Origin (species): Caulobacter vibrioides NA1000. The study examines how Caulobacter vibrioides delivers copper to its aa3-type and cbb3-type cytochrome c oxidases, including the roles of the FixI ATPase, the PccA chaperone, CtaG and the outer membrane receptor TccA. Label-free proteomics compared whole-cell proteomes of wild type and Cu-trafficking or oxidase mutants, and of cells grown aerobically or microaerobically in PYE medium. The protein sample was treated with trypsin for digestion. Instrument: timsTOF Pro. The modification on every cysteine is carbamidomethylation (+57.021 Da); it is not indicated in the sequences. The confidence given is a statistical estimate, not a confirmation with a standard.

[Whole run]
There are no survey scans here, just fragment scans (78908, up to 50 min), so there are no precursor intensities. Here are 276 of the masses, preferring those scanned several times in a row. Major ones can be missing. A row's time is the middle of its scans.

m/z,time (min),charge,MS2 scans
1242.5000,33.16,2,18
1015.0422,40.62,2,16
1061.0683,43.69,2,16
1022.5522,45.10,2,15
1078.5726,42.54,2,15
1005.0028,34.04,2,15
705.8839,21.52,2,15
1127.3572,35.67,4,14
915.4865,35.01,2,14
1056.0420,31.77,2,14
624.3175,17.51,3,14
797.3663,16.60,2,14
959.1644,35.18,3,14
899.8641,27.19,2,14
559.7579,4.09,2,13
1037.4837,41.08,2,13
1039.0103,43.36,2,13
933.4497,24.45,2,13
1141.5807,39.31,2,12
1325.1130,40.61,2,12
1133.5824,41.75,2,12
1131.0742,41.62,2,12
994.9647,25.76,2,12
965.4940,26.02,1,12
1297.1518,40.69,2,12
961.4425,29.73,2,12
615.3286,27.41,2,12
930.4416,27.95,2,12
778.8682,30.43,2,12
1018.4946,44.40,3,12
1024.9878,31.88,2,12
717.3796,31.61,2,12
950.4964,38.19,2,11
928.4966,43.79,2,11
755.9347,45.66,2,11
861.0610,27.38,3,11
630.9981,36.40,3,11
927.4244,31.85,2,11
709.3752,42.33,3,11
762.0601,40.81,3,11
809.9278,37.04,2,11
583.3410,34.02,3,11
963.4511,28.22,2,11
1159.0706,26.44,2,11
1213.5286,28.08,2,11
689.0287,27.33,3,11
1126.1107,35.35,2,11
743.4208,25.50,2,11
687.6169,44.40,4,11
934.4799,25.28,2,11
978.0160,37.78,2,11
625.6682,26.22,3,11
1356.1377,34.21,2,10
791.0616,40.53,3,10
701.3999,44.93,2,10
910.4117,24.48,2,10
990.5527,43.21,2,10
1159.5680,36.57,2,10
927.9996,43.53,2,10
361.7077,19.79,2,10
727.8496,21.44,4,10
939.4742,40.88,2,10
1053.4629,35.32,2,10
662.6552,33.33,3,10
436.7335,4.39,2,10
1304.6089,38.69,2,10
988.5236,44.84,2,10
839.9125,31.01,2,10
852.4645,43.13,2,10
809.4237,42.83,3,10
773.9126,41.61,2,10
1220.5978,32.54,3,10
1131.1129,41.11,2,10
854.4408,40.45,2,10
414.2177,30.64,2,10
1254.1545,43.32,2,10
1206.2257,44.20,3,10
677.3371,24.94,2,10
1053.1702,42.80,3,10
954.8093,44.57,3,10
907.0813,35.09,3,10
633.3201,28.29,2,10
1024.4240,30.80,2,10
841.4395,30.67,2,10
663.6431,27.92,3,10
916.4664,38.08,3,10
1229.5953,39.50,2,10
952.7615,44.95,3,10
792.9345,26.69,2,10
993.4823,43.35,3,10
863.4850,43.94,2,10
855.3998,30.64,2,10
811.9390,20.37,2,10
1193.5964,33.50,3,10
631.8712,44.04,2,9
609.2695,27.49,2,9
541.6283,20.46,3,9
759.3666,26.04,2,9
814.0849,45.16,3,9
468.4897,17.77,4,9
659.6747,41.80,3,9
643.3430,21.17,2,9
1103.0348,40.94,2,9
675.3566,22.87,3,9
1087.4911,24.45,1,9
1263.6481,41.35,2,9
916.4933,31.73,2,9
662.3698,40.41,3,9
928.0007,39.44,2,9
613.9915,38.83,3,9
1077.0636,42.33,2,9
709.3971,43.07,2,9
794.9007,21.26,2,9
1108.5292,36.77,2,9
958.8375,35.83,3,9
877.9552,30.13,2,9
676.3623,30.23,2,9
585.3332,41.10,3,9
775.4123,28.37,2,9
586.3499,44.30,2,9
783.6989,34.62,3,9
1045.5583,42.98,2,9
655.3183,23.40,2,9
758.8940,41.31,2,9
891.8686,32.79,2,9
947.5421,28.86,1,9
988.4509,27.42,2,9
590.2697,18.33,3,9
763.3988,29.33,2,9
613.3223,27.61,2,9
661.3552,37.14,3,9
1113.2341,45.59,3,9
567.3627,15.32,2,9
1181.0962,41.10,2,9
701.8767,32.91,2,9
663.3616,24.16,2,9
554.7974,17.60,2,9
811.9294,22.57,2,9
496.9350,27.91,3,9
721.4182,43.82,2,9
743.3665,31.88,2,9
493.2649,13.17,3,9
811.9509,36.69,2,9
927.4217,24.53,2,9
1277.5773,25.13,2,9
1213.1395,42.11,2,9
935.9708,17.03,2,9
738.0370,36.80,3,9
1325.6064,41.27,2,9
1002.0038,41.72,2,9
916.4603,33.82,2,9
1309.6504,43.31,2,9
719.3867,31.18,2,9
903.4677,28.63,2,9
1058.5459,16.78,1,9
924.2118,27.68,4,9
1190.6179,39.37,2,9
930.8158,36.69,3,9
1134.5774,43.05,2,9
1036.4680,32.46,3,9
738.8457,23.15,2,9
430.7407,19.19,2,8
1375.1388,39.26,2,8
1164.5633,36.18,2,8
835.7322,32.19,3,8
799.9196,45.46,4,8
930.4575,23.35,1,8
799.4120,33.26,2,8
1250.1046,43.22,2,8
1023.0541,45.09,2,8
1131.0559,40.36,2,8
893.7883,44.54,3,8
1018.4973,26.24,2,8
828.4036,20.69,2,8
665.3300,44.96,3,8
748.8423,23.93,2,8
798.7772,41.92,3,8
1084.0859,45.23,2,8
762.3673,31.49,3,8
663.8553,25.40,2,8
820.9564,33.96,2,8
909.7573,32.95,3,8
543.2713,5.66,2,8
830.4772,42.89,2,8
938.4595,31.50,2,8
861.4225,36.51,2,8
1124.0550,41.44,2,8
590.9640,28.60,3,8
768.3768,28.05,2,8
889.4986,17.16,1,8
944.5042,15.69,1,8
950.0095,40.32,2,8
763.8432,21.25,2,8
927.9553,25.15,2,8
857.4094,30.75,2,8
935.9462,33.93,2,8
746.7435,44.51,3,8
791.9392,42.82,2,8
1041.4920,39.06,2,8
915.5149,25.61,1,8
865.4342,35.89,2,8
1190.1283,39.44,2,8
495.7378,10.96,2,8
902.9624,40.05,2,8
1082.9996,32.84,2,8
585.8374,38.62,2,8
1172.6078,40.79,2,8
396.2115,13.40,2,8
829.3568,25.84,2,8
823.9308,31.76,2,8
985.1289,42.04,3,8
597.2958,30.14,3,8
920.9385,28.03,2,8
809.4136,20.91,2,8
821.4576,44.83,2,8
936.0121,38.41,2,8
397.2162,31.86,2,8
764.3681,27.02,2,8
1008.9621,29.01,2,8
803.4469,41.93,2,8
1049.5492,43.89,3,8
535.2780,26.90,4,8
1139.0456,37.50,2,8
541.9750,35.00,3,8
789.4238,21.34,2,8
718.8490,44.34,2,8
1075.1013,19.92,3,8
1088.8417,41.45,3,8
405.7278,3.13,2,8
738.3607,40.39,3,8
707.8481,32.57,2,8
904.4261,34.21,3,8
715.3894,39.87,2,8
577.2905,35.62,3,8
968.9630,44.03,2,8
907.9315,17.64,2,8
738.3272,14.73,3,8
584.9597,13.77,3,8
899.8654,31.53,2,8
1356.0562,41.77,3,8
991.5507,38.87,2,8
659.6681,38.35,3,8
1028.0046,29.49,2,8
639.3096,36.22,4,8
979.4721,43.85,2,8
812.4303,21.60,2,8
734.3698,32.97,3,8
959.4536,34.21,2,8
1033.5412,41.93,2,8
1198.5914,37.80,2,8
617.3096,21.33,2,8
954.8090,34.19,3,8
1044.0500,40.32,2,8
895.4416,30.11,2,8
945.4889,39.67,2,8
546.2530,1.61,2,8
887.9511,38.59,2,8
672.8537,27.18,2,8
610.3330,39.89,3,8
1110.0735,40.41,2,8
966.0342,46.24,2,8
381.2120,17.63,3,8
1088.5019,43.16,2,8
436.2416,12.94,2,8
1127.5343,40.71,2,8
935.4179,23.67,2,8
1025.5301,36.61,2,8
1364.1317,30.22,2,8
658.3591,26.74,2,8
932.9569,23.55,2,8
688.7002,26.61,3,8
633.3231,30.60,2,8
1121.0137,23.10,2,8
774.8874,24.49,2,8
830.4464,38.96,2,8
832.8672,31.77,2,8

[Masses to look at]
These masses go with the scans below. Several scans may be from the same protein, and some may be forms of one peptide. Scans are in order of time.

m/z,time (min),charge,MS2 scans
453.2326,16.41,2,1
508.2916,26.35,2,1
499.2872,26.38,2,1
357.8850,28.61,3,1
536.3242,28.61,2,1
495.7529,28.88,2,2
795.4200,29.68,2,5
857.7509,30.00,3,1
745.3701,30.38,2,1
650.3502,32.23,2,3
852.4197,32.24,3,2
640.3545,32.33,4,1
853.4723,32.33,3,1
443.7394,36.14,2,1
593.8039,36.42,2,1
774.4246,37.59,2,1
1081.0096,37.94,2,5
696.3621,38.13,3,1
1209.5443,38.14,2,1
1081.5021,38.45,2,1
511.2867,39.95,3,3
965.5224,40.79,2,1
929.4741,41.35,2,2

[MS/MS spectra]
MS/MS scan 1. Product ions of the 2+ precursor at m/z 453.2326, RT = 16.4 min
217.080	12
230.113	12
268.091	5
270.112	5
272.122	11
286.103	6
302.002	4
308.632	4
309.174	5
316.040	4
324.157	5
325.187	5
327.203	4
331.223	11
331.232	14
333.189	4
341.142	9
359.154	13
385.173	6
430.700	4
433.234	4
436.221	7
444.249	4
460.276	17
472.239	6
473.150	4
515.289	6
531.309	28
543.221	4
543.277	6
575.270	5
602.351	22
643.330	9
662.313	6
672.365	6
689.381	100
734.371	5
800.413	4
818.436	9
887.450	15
Peak labels: y3 = 331.232, y4 = 460.276, y5 = 531.309, y6 = 602.351, y7 = 689.381, y8 = 818.436, b2 = 217.080, y7-NH3 = 672.365, y8-H2O = 800.413, b3-H2O = 286.103, internal-SAA = 230.113, internal-AAE = 272.122, internal-ESAA = 359.154
Peptide matches: {"SESAAELAK": "99%"}

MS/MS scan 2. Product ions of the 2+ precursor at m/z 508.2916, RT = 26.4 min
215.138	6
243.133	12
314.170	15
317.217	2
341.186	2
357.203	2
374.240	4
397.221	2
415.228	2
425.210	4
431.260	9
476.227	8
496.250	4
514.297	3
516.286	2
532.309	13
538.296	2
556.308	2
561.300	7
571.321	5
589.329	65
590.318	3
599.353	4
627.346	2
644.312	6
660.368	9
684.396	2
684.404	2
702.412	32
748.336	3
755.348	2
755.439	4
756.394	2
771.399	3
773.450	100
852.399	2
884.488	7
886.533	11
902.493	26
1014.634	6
Peak labels: y3 = 317.217, y4 = 374.240, y5 = 431.260, y6 = 532.309, y7 = 589.329, y8 = 702.412, y9 = 773.450, y10 = 902.493, b2 = 243.133, b3 = 314.170, b9 = 756.394, y6-H2O = 514.297, y7-H2O = 571.321, y8-H2O = 684.404, y9-H2O = 755.439, y10-H2O = 884.488, a2 = 215.138
Peptide matches: {"IEALGTGGGIK": "99%"}

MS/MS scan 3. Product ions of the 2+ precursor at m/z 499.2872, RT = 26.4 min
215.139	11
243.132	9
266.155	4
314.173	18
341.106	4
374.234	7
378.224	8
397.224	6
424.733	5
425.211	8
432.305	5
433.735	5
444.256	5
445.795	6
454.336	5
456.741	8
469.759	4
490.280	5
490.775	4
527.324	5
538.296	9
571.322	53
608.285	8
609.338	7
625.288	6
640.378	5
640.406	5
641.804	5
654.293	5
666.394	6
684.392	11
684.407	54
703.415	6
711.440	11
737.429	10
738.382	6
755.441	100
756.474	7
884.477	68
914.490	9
Relative to scan 2, the neutral mass is about 18.01 Da lighter. Shared peaks include scan 2's b2, b3 and y4. Shifted by that mass: that scan's b9 to 738.382, y7 to 571.322, y8 to 684.407, y9 to 755.441, y10 to 884.477.
Peak labels: y4 = 374.234, y7 = 571.322, y8 = 684.407, y9 = 755.441, y9^2 = 378.224, y10 = 884.477, b2 = 243.132, b3 = 314.173, b9 = 738.382, y8-H2O = 666.394, y9-H2O = 737.429, y10-H2O^2 = 433.735, a2 = 215.139, prec-H2O^2 = 490.280, prec-NH3^2 = 490.775
Peptide matches: {"IEALGT[-18.0106]GGGIK": "85%"}

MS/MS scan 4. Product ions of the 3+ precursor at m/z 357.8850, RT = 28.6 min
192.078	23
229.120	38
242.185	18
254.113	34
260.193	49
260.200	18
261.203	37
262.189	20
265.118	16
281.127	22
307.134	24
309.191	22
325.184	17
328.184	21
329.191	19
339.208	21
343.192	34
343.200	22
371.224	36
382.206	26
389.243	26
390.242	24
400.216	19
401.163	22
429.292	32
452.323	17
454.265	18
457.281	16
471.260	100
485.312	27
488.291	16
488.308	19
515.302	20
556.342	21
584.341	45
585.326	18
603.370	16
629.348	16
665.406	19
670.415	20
Peak labels: y2 = 260.200, y3 = 389.243, y4 = 488.308, b5 = 471.260, b6 = 584.341, y3-H2O = 371.224, b4-NH3 = 339.208, b7-H2O = 665.406, b9-H2O^2 = 454.265, internal-VKD = 343.200
Peptide matches: {"AGVKDIVEIK": "90%"}

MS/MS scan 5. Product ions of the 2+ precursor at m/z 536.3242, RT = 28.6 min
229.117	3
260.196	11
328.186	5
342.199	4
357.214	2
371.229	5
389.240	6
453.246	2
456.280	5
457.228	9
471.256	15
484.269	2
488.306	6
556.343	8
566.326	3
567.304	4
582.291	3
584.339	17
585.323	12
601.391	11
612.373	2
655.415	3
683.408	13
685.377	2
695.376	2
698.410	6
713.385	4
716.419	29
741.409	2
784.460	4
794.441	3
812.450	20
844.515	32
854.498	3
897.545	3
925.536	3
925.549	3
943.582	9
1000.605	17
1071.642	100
Same neutral mass as scan 4, at another charge and at about the same time. Shared peaks include scan 4's b5, b6, y2, y3 and y4.
Peak labels: y2 = 260.196, y3 = 389.240, y4 = 488.306, y5 = 601.391, y6 = 716.419, y7 = 844.515, y8 = 943.582, y9 = 1000.605, b5 = 471.256, b6 = 584.339, b7 = 683.408, b8 = 812.450, b9 = 925.536, y3-H2O = 371.229, y6-H2O = 698.410, b5-H2O = 453.246, b6-H2O = 566.326, b8-H2O = 794.441, a6 = 556.343, a7 = 655.415, a8 = 784.460, a9 = 897.545, prec = 1071.642, internal-DI = 229.117, internal-DIV = 328.186, internal-KDI = 357.214, internal-VKDI = 456.280, internal-DIVE = 457.228
Peptide matches: {"AGVKDIVEIK": "99%"}

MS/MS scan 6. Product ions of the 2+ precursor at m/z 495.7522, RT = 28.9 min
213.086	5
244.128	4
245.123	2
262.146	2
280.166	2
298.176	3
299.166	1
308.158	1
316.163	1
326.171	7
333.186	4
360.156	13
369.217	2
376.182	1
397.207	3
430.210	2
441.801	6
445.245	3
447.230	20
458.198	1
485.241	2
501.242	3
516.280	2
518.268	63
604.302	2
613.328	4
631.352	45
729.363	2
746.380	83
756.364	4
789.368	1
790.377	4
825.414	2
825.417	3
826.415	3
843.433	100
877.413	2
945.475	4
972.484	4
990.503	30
Peak labels: y3 = 333.186, y4 = 447.230, y5 = 518.268, y6 = 631.352, y7 = 746.380, y8 = 843.433, b3 = 360.156, b7 = 729.363, y2-NH3 = 245.123, y3-NH3 = 316.163, y5-NH3 = 501.242, y8-H2O = 825.417, prec = 990.503, internal-PD = 213.086, internal-PDI = 326.171, internal-PDIA = 397.207
Peptide matches: {"FPDIANASR": "99%"}

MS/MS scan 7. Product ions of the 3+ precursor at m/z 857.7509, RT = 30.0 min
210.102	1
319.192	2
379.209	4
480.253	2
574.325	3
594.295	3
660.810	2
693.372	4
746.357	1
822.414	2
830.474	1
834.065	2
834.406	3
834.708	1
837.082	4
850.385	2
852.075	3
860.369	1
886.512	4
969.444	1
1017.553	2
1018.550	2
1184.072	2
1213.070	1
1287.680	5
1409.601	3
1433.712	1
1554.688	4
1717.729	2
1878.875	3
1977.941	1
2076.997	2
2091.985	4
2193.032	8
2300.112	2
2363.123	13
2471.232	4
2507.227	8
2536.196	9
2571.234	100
Peak labels: y6 = 574.325, y9 = 886.512, y10 = 1017.553, y13 = 1287.680, y18 = 1878.875, y19 = 1977.941, y20 = 2091.985, y21 = 2193.032, y23 = 2363.123, y24^3 = 834.065, b4 = 379.209, b5 = 480.253, b6 = 594.295, b7 = 693.372, b8 = 822.414, b9 = 969.444, b15 = 1554.688, b24^2 = 1213.070, prec-NH3^3 = 852.075, prec = 2571.234, y24^3 13C = 834.406, y10 13C = 1018.550
Peptide matches: {"AHGLTNVEM[+15.9949]DAEGNVMGVRPGTATK": "99%"}

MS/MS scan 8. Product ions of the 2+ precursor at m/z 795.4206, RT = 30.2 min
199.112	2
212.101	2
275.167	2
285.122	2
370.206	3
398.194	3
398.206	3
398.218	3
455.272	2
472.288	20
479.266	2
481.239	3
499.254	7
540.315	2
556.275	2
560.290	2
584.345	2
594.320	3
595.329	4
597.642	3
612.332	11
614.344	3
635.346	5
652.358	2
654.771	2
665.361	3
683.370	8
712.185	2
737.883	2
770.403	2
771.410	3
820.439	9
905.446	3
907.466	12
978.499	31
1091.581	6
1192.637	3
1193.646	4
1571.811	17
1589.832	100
Peak labels: y4 = 472.288, y5 = 635.346, y7 = 820.439, y8 = 907.466, y9 = 978.499, y10 = 1091.581, y11 = 1192.637, b2 = 199.112, b4 = 398.206, b5 = 499.254, b6 = 612.332, b7 = 683.370, b8 = 770.403, y14-H2O^2 = 737.883, b5-H2O = 481.239, b6-H2O = 594.320, b7-H2O = 665.361, a4 = 370.206, a6 = 584.345, prec = 1589.832, y11 13C = 1193.646
Peptide matches: {"PTAQTIASGQYPLSR": "99%"}

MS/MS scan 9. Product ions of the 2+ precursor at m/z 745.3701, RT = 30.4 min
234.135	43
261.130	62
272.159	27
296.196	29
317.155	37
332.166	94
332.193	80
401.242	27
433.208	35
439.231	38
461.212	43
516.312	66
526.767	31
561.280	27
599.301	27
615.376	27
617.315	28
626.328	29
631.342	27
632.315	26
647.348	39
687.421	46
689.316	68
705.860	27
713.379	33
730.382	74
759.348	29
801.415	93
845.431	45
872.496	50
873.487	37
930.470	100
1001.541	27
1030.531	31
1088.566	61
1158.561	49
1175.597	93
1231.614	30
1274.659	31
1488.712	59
Peak labels: y7 = 730.382, y8 = 801.415, y9 = 930.470, y11 = 1158.561, b2 = 261.130, b3 = 332.166, b4 = 461.212, b6 = 689.316
Peptide matches: {"M[+15.9949]LAEVEAANADLAR": "90%"}

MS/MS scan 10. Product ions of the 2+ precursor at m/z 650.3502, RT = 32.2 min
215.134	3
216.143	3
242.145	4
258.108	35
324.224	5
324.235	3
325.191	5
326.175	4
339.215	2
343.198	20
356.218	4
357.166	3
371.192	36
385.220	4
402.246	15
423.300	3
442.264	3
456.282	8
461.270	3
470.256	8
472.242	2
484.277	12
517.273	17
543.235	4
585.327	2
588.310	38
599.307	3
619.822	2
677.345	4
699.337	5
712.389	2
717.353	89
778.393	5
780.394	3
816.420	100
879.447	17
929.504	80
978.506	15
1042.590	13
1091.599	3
Peak labels: y3 = 402.246, y4 = 517.273, y5 = 588.310, y6 = 717.353, y7 = 816.420, y8 = 929.504, y9 = 1042.590, b3 = 258.108, b4 = 371.192, b5 = 484.277, b7 = 712.389, y3-NH3 = 385.220, y6-H2O = 699.337, a4 = 343.198, a5 = 456.282, internal-EII = 356.218
Peptide matches: {"GAEIIVEADQVR": "99%"}

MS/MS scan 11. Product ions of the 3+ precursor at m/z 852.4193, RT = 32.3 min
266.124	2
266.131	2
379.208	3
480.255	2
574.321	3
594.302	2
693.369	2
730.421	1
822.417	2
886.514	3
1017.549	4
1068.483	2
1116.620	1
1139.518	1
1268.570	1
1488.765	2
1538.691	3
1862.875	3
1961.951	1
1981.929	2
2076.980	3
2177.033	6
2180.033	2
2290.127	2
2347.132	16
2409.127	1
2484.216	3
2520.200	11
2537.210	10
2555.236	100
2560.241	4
Against scan 7, the neutral mass is about 15.99 Da lighter. The peaks in common include scan 7's b4, b5, b6, b7, b8, y6, y9 and y10. Shifted by that mass: scan 7's b15 to 1538.691, y18 to 1862.875, y19 to 1961.951, y21 to 2177.033, y23 to 2347.132.
Peak labels: y6 = 574.321, y7 = 730.421, y9 = 886.514, y10 = 1017.549, y11 = 1116.620, y18 = 1862.875, y19 = 1961.951, y21 = 2177.033, y22 = 2290.127, y23 = 2347.132, y24 = 2484.216, b3 = 266.124, b4 = 379.208, b5 = 480.255, b6 = 594.302, b7 = 693.369, b8 = 822.417, b10 = 1068.483, b11 = 1139.518, b12 = 1268.570, b15 = 1538.691, b19 = 1981.929, b24 = 2409.127, prec = 2555.236
Peptide matches: {"AHGLTNVEMDAEGNVMGVRPGTATK": "99%"}

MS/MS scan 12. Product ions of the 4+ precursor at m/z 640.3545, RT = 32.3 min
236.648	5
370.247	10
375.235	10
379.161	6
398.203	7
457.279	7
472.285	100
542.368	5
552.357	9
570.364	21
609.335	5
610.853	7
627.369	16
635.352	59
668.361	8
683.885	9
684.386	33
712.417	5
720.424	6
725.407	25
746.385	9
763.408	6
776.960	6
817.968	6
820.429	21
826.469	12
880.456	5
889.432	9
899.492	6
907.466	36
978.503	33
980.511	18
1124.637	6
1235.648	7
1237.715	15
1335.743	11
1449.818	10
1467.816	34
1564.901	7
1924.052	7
Relative to scan 8, the neutral mass is about 968.56 Da heavier. Shared peaks include scan 8's y4, y5, y7, y8 and y9. Shifted by that mass: that scan's b5 to 1467.816 (b15 here).
Peak labels: y3 = 375.235, y4 = 472.285, y4^2 = 236.648, y5 = 635.352, y6 = 763.408, y7 = 820.429, y8 = 907.466, y9 = 978.503, b4 = 370.247, b5 = 457.279, b6 = 570.364, b14^2 = 683.885, b15 = 1467.816, b17^2 = 826.469, b20 = 1924.052, y6-NH3 = 746.385, b6-H2O = 552.357, b7-NH3 = 668.361, b13-H2O^2 = 610.853, b15-H2O = 1449.818, b15-H2O^2 = 725.407, b17-NH3^2 = 817.968, a6 = 542.368, internal-PTAQ = 398.203
Peptide matches: {"IKGASIN[+0.9840]GVKPTAQTIASGQYPLSR": "85%", "IKGASINGVKPTAQ[+0.9840]TIASGQYPLSR": "15%"}
Same sequence; the site is what is uncertain.

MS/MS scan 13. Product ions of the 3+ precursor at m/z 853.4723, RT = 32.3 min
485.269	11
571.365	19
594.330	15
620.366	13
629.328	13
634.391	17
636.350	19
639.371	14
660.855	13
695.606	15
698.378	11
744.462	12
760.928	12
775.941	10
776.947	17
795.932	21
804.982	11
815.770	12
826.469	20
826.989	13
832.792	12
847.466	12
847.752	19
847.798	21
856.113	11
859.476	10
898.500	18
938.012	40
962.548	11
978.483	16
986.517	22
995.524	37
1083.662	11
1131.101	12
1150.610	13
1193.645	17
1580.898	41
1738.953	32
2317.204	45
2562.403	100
Peak labels: no assignments
Peptide matches: no confident match

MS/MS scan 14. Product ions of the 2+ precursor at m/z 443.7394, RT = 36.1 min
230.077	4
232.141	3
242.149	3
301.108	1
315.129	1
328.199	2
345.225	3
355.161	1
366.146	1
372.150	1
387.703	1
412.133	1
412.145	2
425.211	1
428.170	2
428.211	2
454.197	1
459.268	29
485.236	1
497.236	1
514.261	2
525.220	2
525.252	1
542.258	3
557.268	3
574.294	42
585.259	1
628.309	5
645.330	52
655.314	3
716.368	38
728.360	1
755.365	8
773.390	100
Peak labels: y3 = 345.225, y4 = 459.268, y6 = 645.330, y7 = 716.368, b3 = 242.149, b5 = 428.211, b6 = 542.258, y3-NH3 = 328.199, y6-NH3 = 628.309, a6 = 514.261, internal-ENA = 315.129, internal-AGEN = 372.150
Peptide matches: {"AVAGENAVR": "95%"}

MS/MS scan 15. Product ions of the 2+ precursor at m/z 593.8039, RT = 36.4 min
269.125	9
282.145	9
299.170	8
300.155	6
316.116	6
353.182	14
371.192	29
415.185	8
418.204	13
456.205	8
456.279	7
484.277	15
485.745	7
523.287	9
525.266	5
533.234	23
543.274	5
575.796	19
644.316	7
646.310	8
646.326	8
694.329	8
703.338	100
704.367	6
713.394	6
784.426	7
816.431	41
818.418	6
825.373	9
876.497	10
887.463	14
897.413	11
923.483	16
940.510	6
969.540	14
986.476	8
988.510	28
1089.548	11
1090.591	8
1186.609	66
Peak labels: y6 = 816.431, y7 = 887.463, b3 = 300.155, b4 = 371.192, b3-H2O = 282.145, b4-H2O = 353.182, prec = 1186.609
Peptide matches: {"LGEAQHRYGR": "60%"}

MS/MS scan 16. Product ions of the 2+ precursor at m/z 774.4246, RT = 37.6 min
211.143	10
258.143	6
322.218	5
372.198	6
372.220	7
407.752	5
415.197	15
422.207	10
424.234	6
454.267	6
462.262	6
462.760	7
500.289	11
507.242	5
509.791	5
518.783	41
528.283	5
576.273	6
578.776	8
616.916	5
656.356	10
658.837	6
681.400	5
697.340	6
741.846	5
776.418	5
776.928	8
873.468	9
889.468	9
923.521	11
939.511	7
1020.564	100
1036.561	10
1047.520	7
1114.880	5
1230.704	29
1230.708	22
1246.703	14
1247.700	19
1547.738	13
Peak labels: y5 = 656.356, y8 = 923.521, y8^2 = 462.262, y9 = 1020.564, y11 = 1230.704, b4 = 415.197, b5 = 528.283, a5 = 500.289
Peptide matches: {"GM[+15.9949]IPLPPAVHIQMK": "90%"}

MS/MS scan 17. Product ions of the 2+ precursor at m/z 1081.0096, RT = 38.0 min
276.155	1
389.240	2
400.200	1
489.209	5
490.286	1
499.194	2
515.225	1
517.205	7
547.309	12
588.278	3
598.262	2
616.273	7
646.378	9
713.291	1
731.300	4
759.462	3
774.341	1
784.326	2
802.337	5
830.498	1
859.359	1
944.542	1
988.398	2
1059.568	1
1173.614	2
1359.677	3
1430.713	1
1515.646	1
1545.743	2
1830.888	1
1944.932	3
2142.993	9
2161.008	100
Peak labels: y2 = 276.155, y3 = 389.240, y4 = 490.286, y5 = 547.309, y6 = 646.378, y7 = 759.462, y8 = 830.498, y9 = 944.542, y10 = 1059.568, y11 = 1173.614, y13 = 1359.677, y14 = 1430.713, y15 = 1545.743, y17 = 1830.888, y19 = 1944.932, b5 = 517.205, b6 = 616.273, b7 = 731.300, b8 = 802.337, b9 = 859.359, b10 = 988.398, b15 = 1515.646, b5-H2O = 499.194, b6-H2O = 598.262, b7-H2O = 713.291, b8-H2O = 784.326, a5 = 489.209, a6 = 588.278, a8 = 774.341, prec = 2161.008, internal-GGWV = 400.200
Peptide matches: {"TDGGWVDAGENDNAIVGTIEK": "99%"}

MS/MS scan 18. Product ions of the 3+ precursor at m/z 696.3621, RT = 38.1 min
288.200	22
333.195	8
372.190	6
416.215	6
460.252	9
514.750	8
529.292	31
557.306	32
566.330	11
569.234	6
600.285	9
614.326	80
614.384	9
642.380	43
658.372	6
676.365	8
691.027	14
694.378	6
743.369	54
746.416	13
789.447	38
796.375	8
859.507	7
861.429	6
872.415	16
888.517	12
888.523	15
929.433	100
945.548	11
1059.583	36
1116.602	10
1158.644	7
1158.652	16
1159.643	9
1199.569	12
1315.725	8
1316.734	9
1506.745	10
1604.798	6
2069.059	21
Peak labels: y2 = 288.200, y4 = 460.252, y5 = 557.306, y6 = 614.326, y7 = 743.369, y7^2 = 372.190, y8 = 872.415, y9 = 929.433, y10^2 = 514.750, y12 = 1199.569, y12^2 = 600.285, b4 = 416.215, b5 = 529.292, b6 = 642.380, b7 = 789.447, b8 = 888.517, b9 = 945.548, b10 = 1059.583, b11 = 1158.652, a6 = 614.384
Peptide matches: {"TKADILFVGNVGEEGPGDLR": "99%"}

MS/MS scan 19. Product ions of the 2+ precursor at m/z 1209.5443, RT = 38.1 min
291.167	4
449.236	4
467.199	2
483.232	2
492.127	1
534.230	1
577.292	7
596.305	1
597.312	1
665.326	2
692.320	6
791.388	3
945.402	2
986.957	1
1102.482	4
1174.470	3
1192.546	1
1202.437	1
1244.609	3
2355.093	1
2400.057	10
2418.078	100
Peak labels: y3 = 291.167, y6 = 577.292, y7 = 692.320, y8 = 791.388, y12 = 1244.609, y21^2 = 1102.482, b4 = 449.236, b5 = 596.305, b8 = 945.402, b11 = 1174.470, b6-H2O = 665.326, prec = 2418.078
Peptide matches: {"ITSFFSM[+15.9949]DGGDPDQIVDQGTGSK": "90%"}

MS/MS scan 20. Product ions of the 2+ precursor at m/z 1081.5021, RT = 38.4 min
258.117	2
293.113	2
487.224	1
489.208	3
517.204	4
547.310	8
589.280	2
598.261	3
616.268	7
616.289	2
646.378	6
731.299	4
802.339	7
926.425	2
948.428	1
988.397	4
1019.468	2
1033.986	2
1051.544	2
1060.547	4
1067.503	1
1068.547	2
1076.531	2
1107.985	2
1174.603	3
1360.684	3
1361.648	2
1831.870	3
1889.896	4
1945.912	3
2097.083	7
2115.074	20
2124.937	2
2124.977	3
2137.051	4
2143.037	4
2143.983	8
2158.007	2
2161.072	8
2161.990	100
Against scan 17, this peptide measures about 0.98 Da heavier. Recurring here: scan 17's b5, b6, b7, b8, b10, y5 and y6. Moved by the same mass: that scan's y10 to 1060.547, y11 to 1174.603, y17 to 1831.870, y19 to 1945.912.
Peak labels: y5 = 547.310, y6 = 646.378, y10 = 1060.547, y11 = 1174.603, y17 = 1831.870, y19 = 1945.912, b5 = 517.204, b6 = 616.268, b7 = 731.299, b8 = 802.339, b10 = 988.397, b6-H2O = 598.261, a5 = 489.208, prec = 2161.990
Peptide matches: {"TDGGWVDAGENDN[+0.9840]AIVGTIEK": "85%", "TDGGWVDAGEN[+0.9840]DNAIVGTIEK": "5%"}
Same sequence; the site is what is uncertain.

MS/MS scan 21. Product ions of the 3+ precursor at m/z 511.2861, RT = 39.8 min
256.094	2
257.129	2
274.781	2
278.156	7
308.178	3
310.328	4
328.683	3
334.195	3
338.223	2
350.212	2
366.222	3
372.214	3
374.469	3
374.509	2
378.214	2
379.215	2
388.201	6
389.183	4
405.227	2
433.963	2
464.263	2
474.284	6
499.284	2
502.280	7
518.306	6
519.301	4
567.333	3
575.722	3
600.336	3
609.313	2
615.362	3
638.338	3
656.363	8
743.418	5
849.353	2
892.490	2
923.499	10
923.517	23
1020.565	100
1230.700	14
Relative to scan 16, the neutral mass is about 16.00 Da lighter. The peaks in common include that scan's y5, y8, y9 and y11.
Peak labels: y2 = 278.156, y4 = 519.301, y5 = 656.363, y5^2 = 328.683, y6^2 = 378.214, y8 = 923.517, y9 = 1020.565, y10^2 = 567.333, y11 = 1230.700, y3-H2O = 388.201, y3-NH3 = 389.183, y7-NH3^2 = 405.227, y9-NH3^2 = 502.280, internal-PPAVHI = 615.362
Peptide matches: {"GMIPLPPAVHIQMK": "99%"}

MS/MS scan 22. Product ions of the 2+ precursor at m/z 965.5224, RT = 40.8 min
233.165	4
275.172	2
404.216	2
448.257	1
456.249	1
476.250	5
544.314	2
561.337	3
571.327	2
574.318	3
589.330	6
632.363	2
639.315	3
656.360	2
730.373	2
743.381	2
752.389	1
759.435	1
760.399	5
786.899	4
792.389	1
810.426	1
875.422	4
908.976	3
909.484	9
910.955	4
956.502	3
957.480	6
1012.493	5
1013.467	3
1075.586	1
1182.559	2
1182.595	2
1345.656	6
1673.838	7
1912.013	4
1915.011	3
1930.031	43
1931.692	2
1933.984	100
Peak labels: y6 = 632.363, y10 = 1075.586, y18^2 = 908.976, b5 = 456.249, b7 = 656.360, y7-NH3 = 743.381, prec-H2O^2 = 956.502, prec = 1930.031
Peptide matches: {"IPGTSLSQAIAMQTALEAK": "90%"}

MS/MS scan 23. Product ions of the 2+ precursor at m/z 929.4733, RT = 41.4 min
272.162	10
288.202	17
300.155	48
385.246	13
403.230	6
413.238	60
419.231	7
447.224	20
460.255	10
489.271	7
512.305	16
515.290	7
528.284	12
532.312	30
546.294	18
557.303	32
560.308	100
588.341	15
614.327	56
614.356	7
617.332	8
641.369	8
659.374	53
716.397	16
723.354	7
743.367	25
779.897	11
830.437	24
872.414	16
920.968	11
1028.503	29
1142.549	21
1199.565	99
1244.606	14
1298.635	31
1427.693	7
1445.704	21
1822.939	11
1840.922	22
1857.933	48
Compared with scan 18, this peptide measures about 229.13 Da lighter. Shared peaks include that scan's y2, y4, y5, y6, y7, y8 and y12. Shifted by that mass: that scan's b5 to 300.155 (b3 here), b6 to 413.238 (b4 here), b7 to 560.308 (b5 here), b8 to 659.374 (b6 here), b10 to 830.437 (b8 here).
Peak labels: y2 = 288.202, y3 = 403.230, y4 = 460.255, y5 = 557.303, y6 = 614.327, y7 = 743.367, y8 = 872.414, y10 = 1028.503, y11 = 1142.549, y12 = 1199.565, y13 = 1298.635, y14 = 1445.704, y14^2 = 723.354, y15^2 = 779.897, b3 = 300.155, b4 = 413.238, b5 = 560.308, b6 = 659.374, b7 = 716.397, b8 = 830.437, b12 = 1244.606, y14-H2O = 1427.693, b6-H2O = 641.369, a3 = 272.162, a4 = 385.246, a5 = 532.312, prec-NH3^2 = 920.968, prec = 1857.933, internal-DILF = 489.271
Peptide matches: {"ADILFVGNVGEEGPGDLR": "99%"}

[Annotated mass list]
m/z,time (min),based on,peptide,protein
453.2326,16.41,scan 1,SESAAELAK,Aminoacyl-histidine dipeptidase (A0A0H3CE08)
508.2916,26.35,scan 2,IEALGTGGGIK,Phosphate-binding protein (A0A0H3C9T4)
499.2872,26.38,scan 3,IEALGT[-18.0106]GGGIK,Phosphate-binding protein (A0A0H3C9T4)
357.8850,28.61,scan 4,AGVKDIVEIK,Phosphate-binding protein (A0A0H3C9T4)
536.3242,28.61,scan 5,AGVKDIVEIK,Phosphate-binding protein (A0A0H3C9T4)
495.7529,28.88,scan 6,FPDIANASR,Phosphate-binding protein (A0A0H3C9T4)
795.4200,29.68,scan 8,PTAQTIASGQYPLSR,Phosphate-binding protein (A0A0H3C9T4)
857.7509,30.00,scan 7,AHGLTNVEM[+15.9949]DAEGNVMGVRPGTATK,Aminoacyl-histidine dipeptidase (A0A0H3CE08)
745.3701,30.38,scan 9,M[+15.9949]LAEVEAANADLAR,Uncharacterized protein (A0A0H3CF35)
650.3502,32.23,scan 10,GAEIIVEADQVR,STAS domain protein (A0A0H3C3R0)
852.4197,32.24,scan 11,AHGLTNVEMDAEGNVMGVRPGTATK,Aminoacyl-histidine dipeptidase (A0A0H3CE08)
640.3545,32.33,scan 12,IKGASIN[+0.9840]GVKPTAQTIASGQYPLSR (site uncertain),Phosphate-binding protein (A0A0H3C9T4)
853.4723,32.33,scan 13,unassigned,-
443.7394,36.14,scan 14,AVAGENAVR,a variant or close relative of Aminoacyl-histidine dipeptidase (A0A0H3CE08)
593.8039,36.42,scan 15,LGEAQHRYGR (uncertain),"Cobalt-zinc-cadmium resistance protein czcA (A0A0H3CC70), if the peptide is right"
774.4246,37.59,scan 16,GM[+15.9949]IPLPPAVHIQMK,Phosphate-binding protein (A0A0H3C9T4)
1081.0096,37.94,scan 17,TDGGWVDAGENDNAIVGTIEK,Phosphate-binding protein (A0A0H3C9T4)
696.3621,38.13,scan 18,TKADILFVGNVGEEGPGDLR,Aminoacyl-histidine dipeptidase (A0A0H3CE08)
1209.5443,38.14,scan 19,ITSFFSM[+15.9949]DGGDPDQIVDQGTGSK,Aminoacyl-histidine dipeptidase (A0A0H3CE08)
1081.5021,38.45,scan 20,TDGGWVDAGENDN[+0.9840]AIVGTIEK (site uncertain),Phosphate-binding protein (A0A0H3C9T4)
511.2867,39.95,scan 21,GMIPLPPAVHIQMK,Phosphate-binding protein (A0A0H3C9T4)
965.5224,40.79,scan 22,IPGTSLSQAIAMQTALEAK,Cobalt-zinc-cadmium resistance protein czcA (A0A0H3CC70)
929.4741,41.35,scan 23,ADILFVGNVGEEGPGDLR,Aminoacyl-histidine dipeptidase (A0A0H3CE08)

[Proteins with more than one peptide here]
- Scans 1, 7, 11, 14, 18, 19 and 23: 6 peptides of Aminoacyl-histidine dipeptidase (CCNA_03127, A0A0H3CE08) or of its close relatives.
- Scans 2, 3, 4, 5, 6, 8, 12, 16, 17, 20 and 21: 7 peptides of Phosphate-binding protein (CCNA_01583, A0A0H3C9T4). These scans cover residues 57-67, 77-85, 98-107, 215-235, 255-279 and 319-332 of its 346 residues.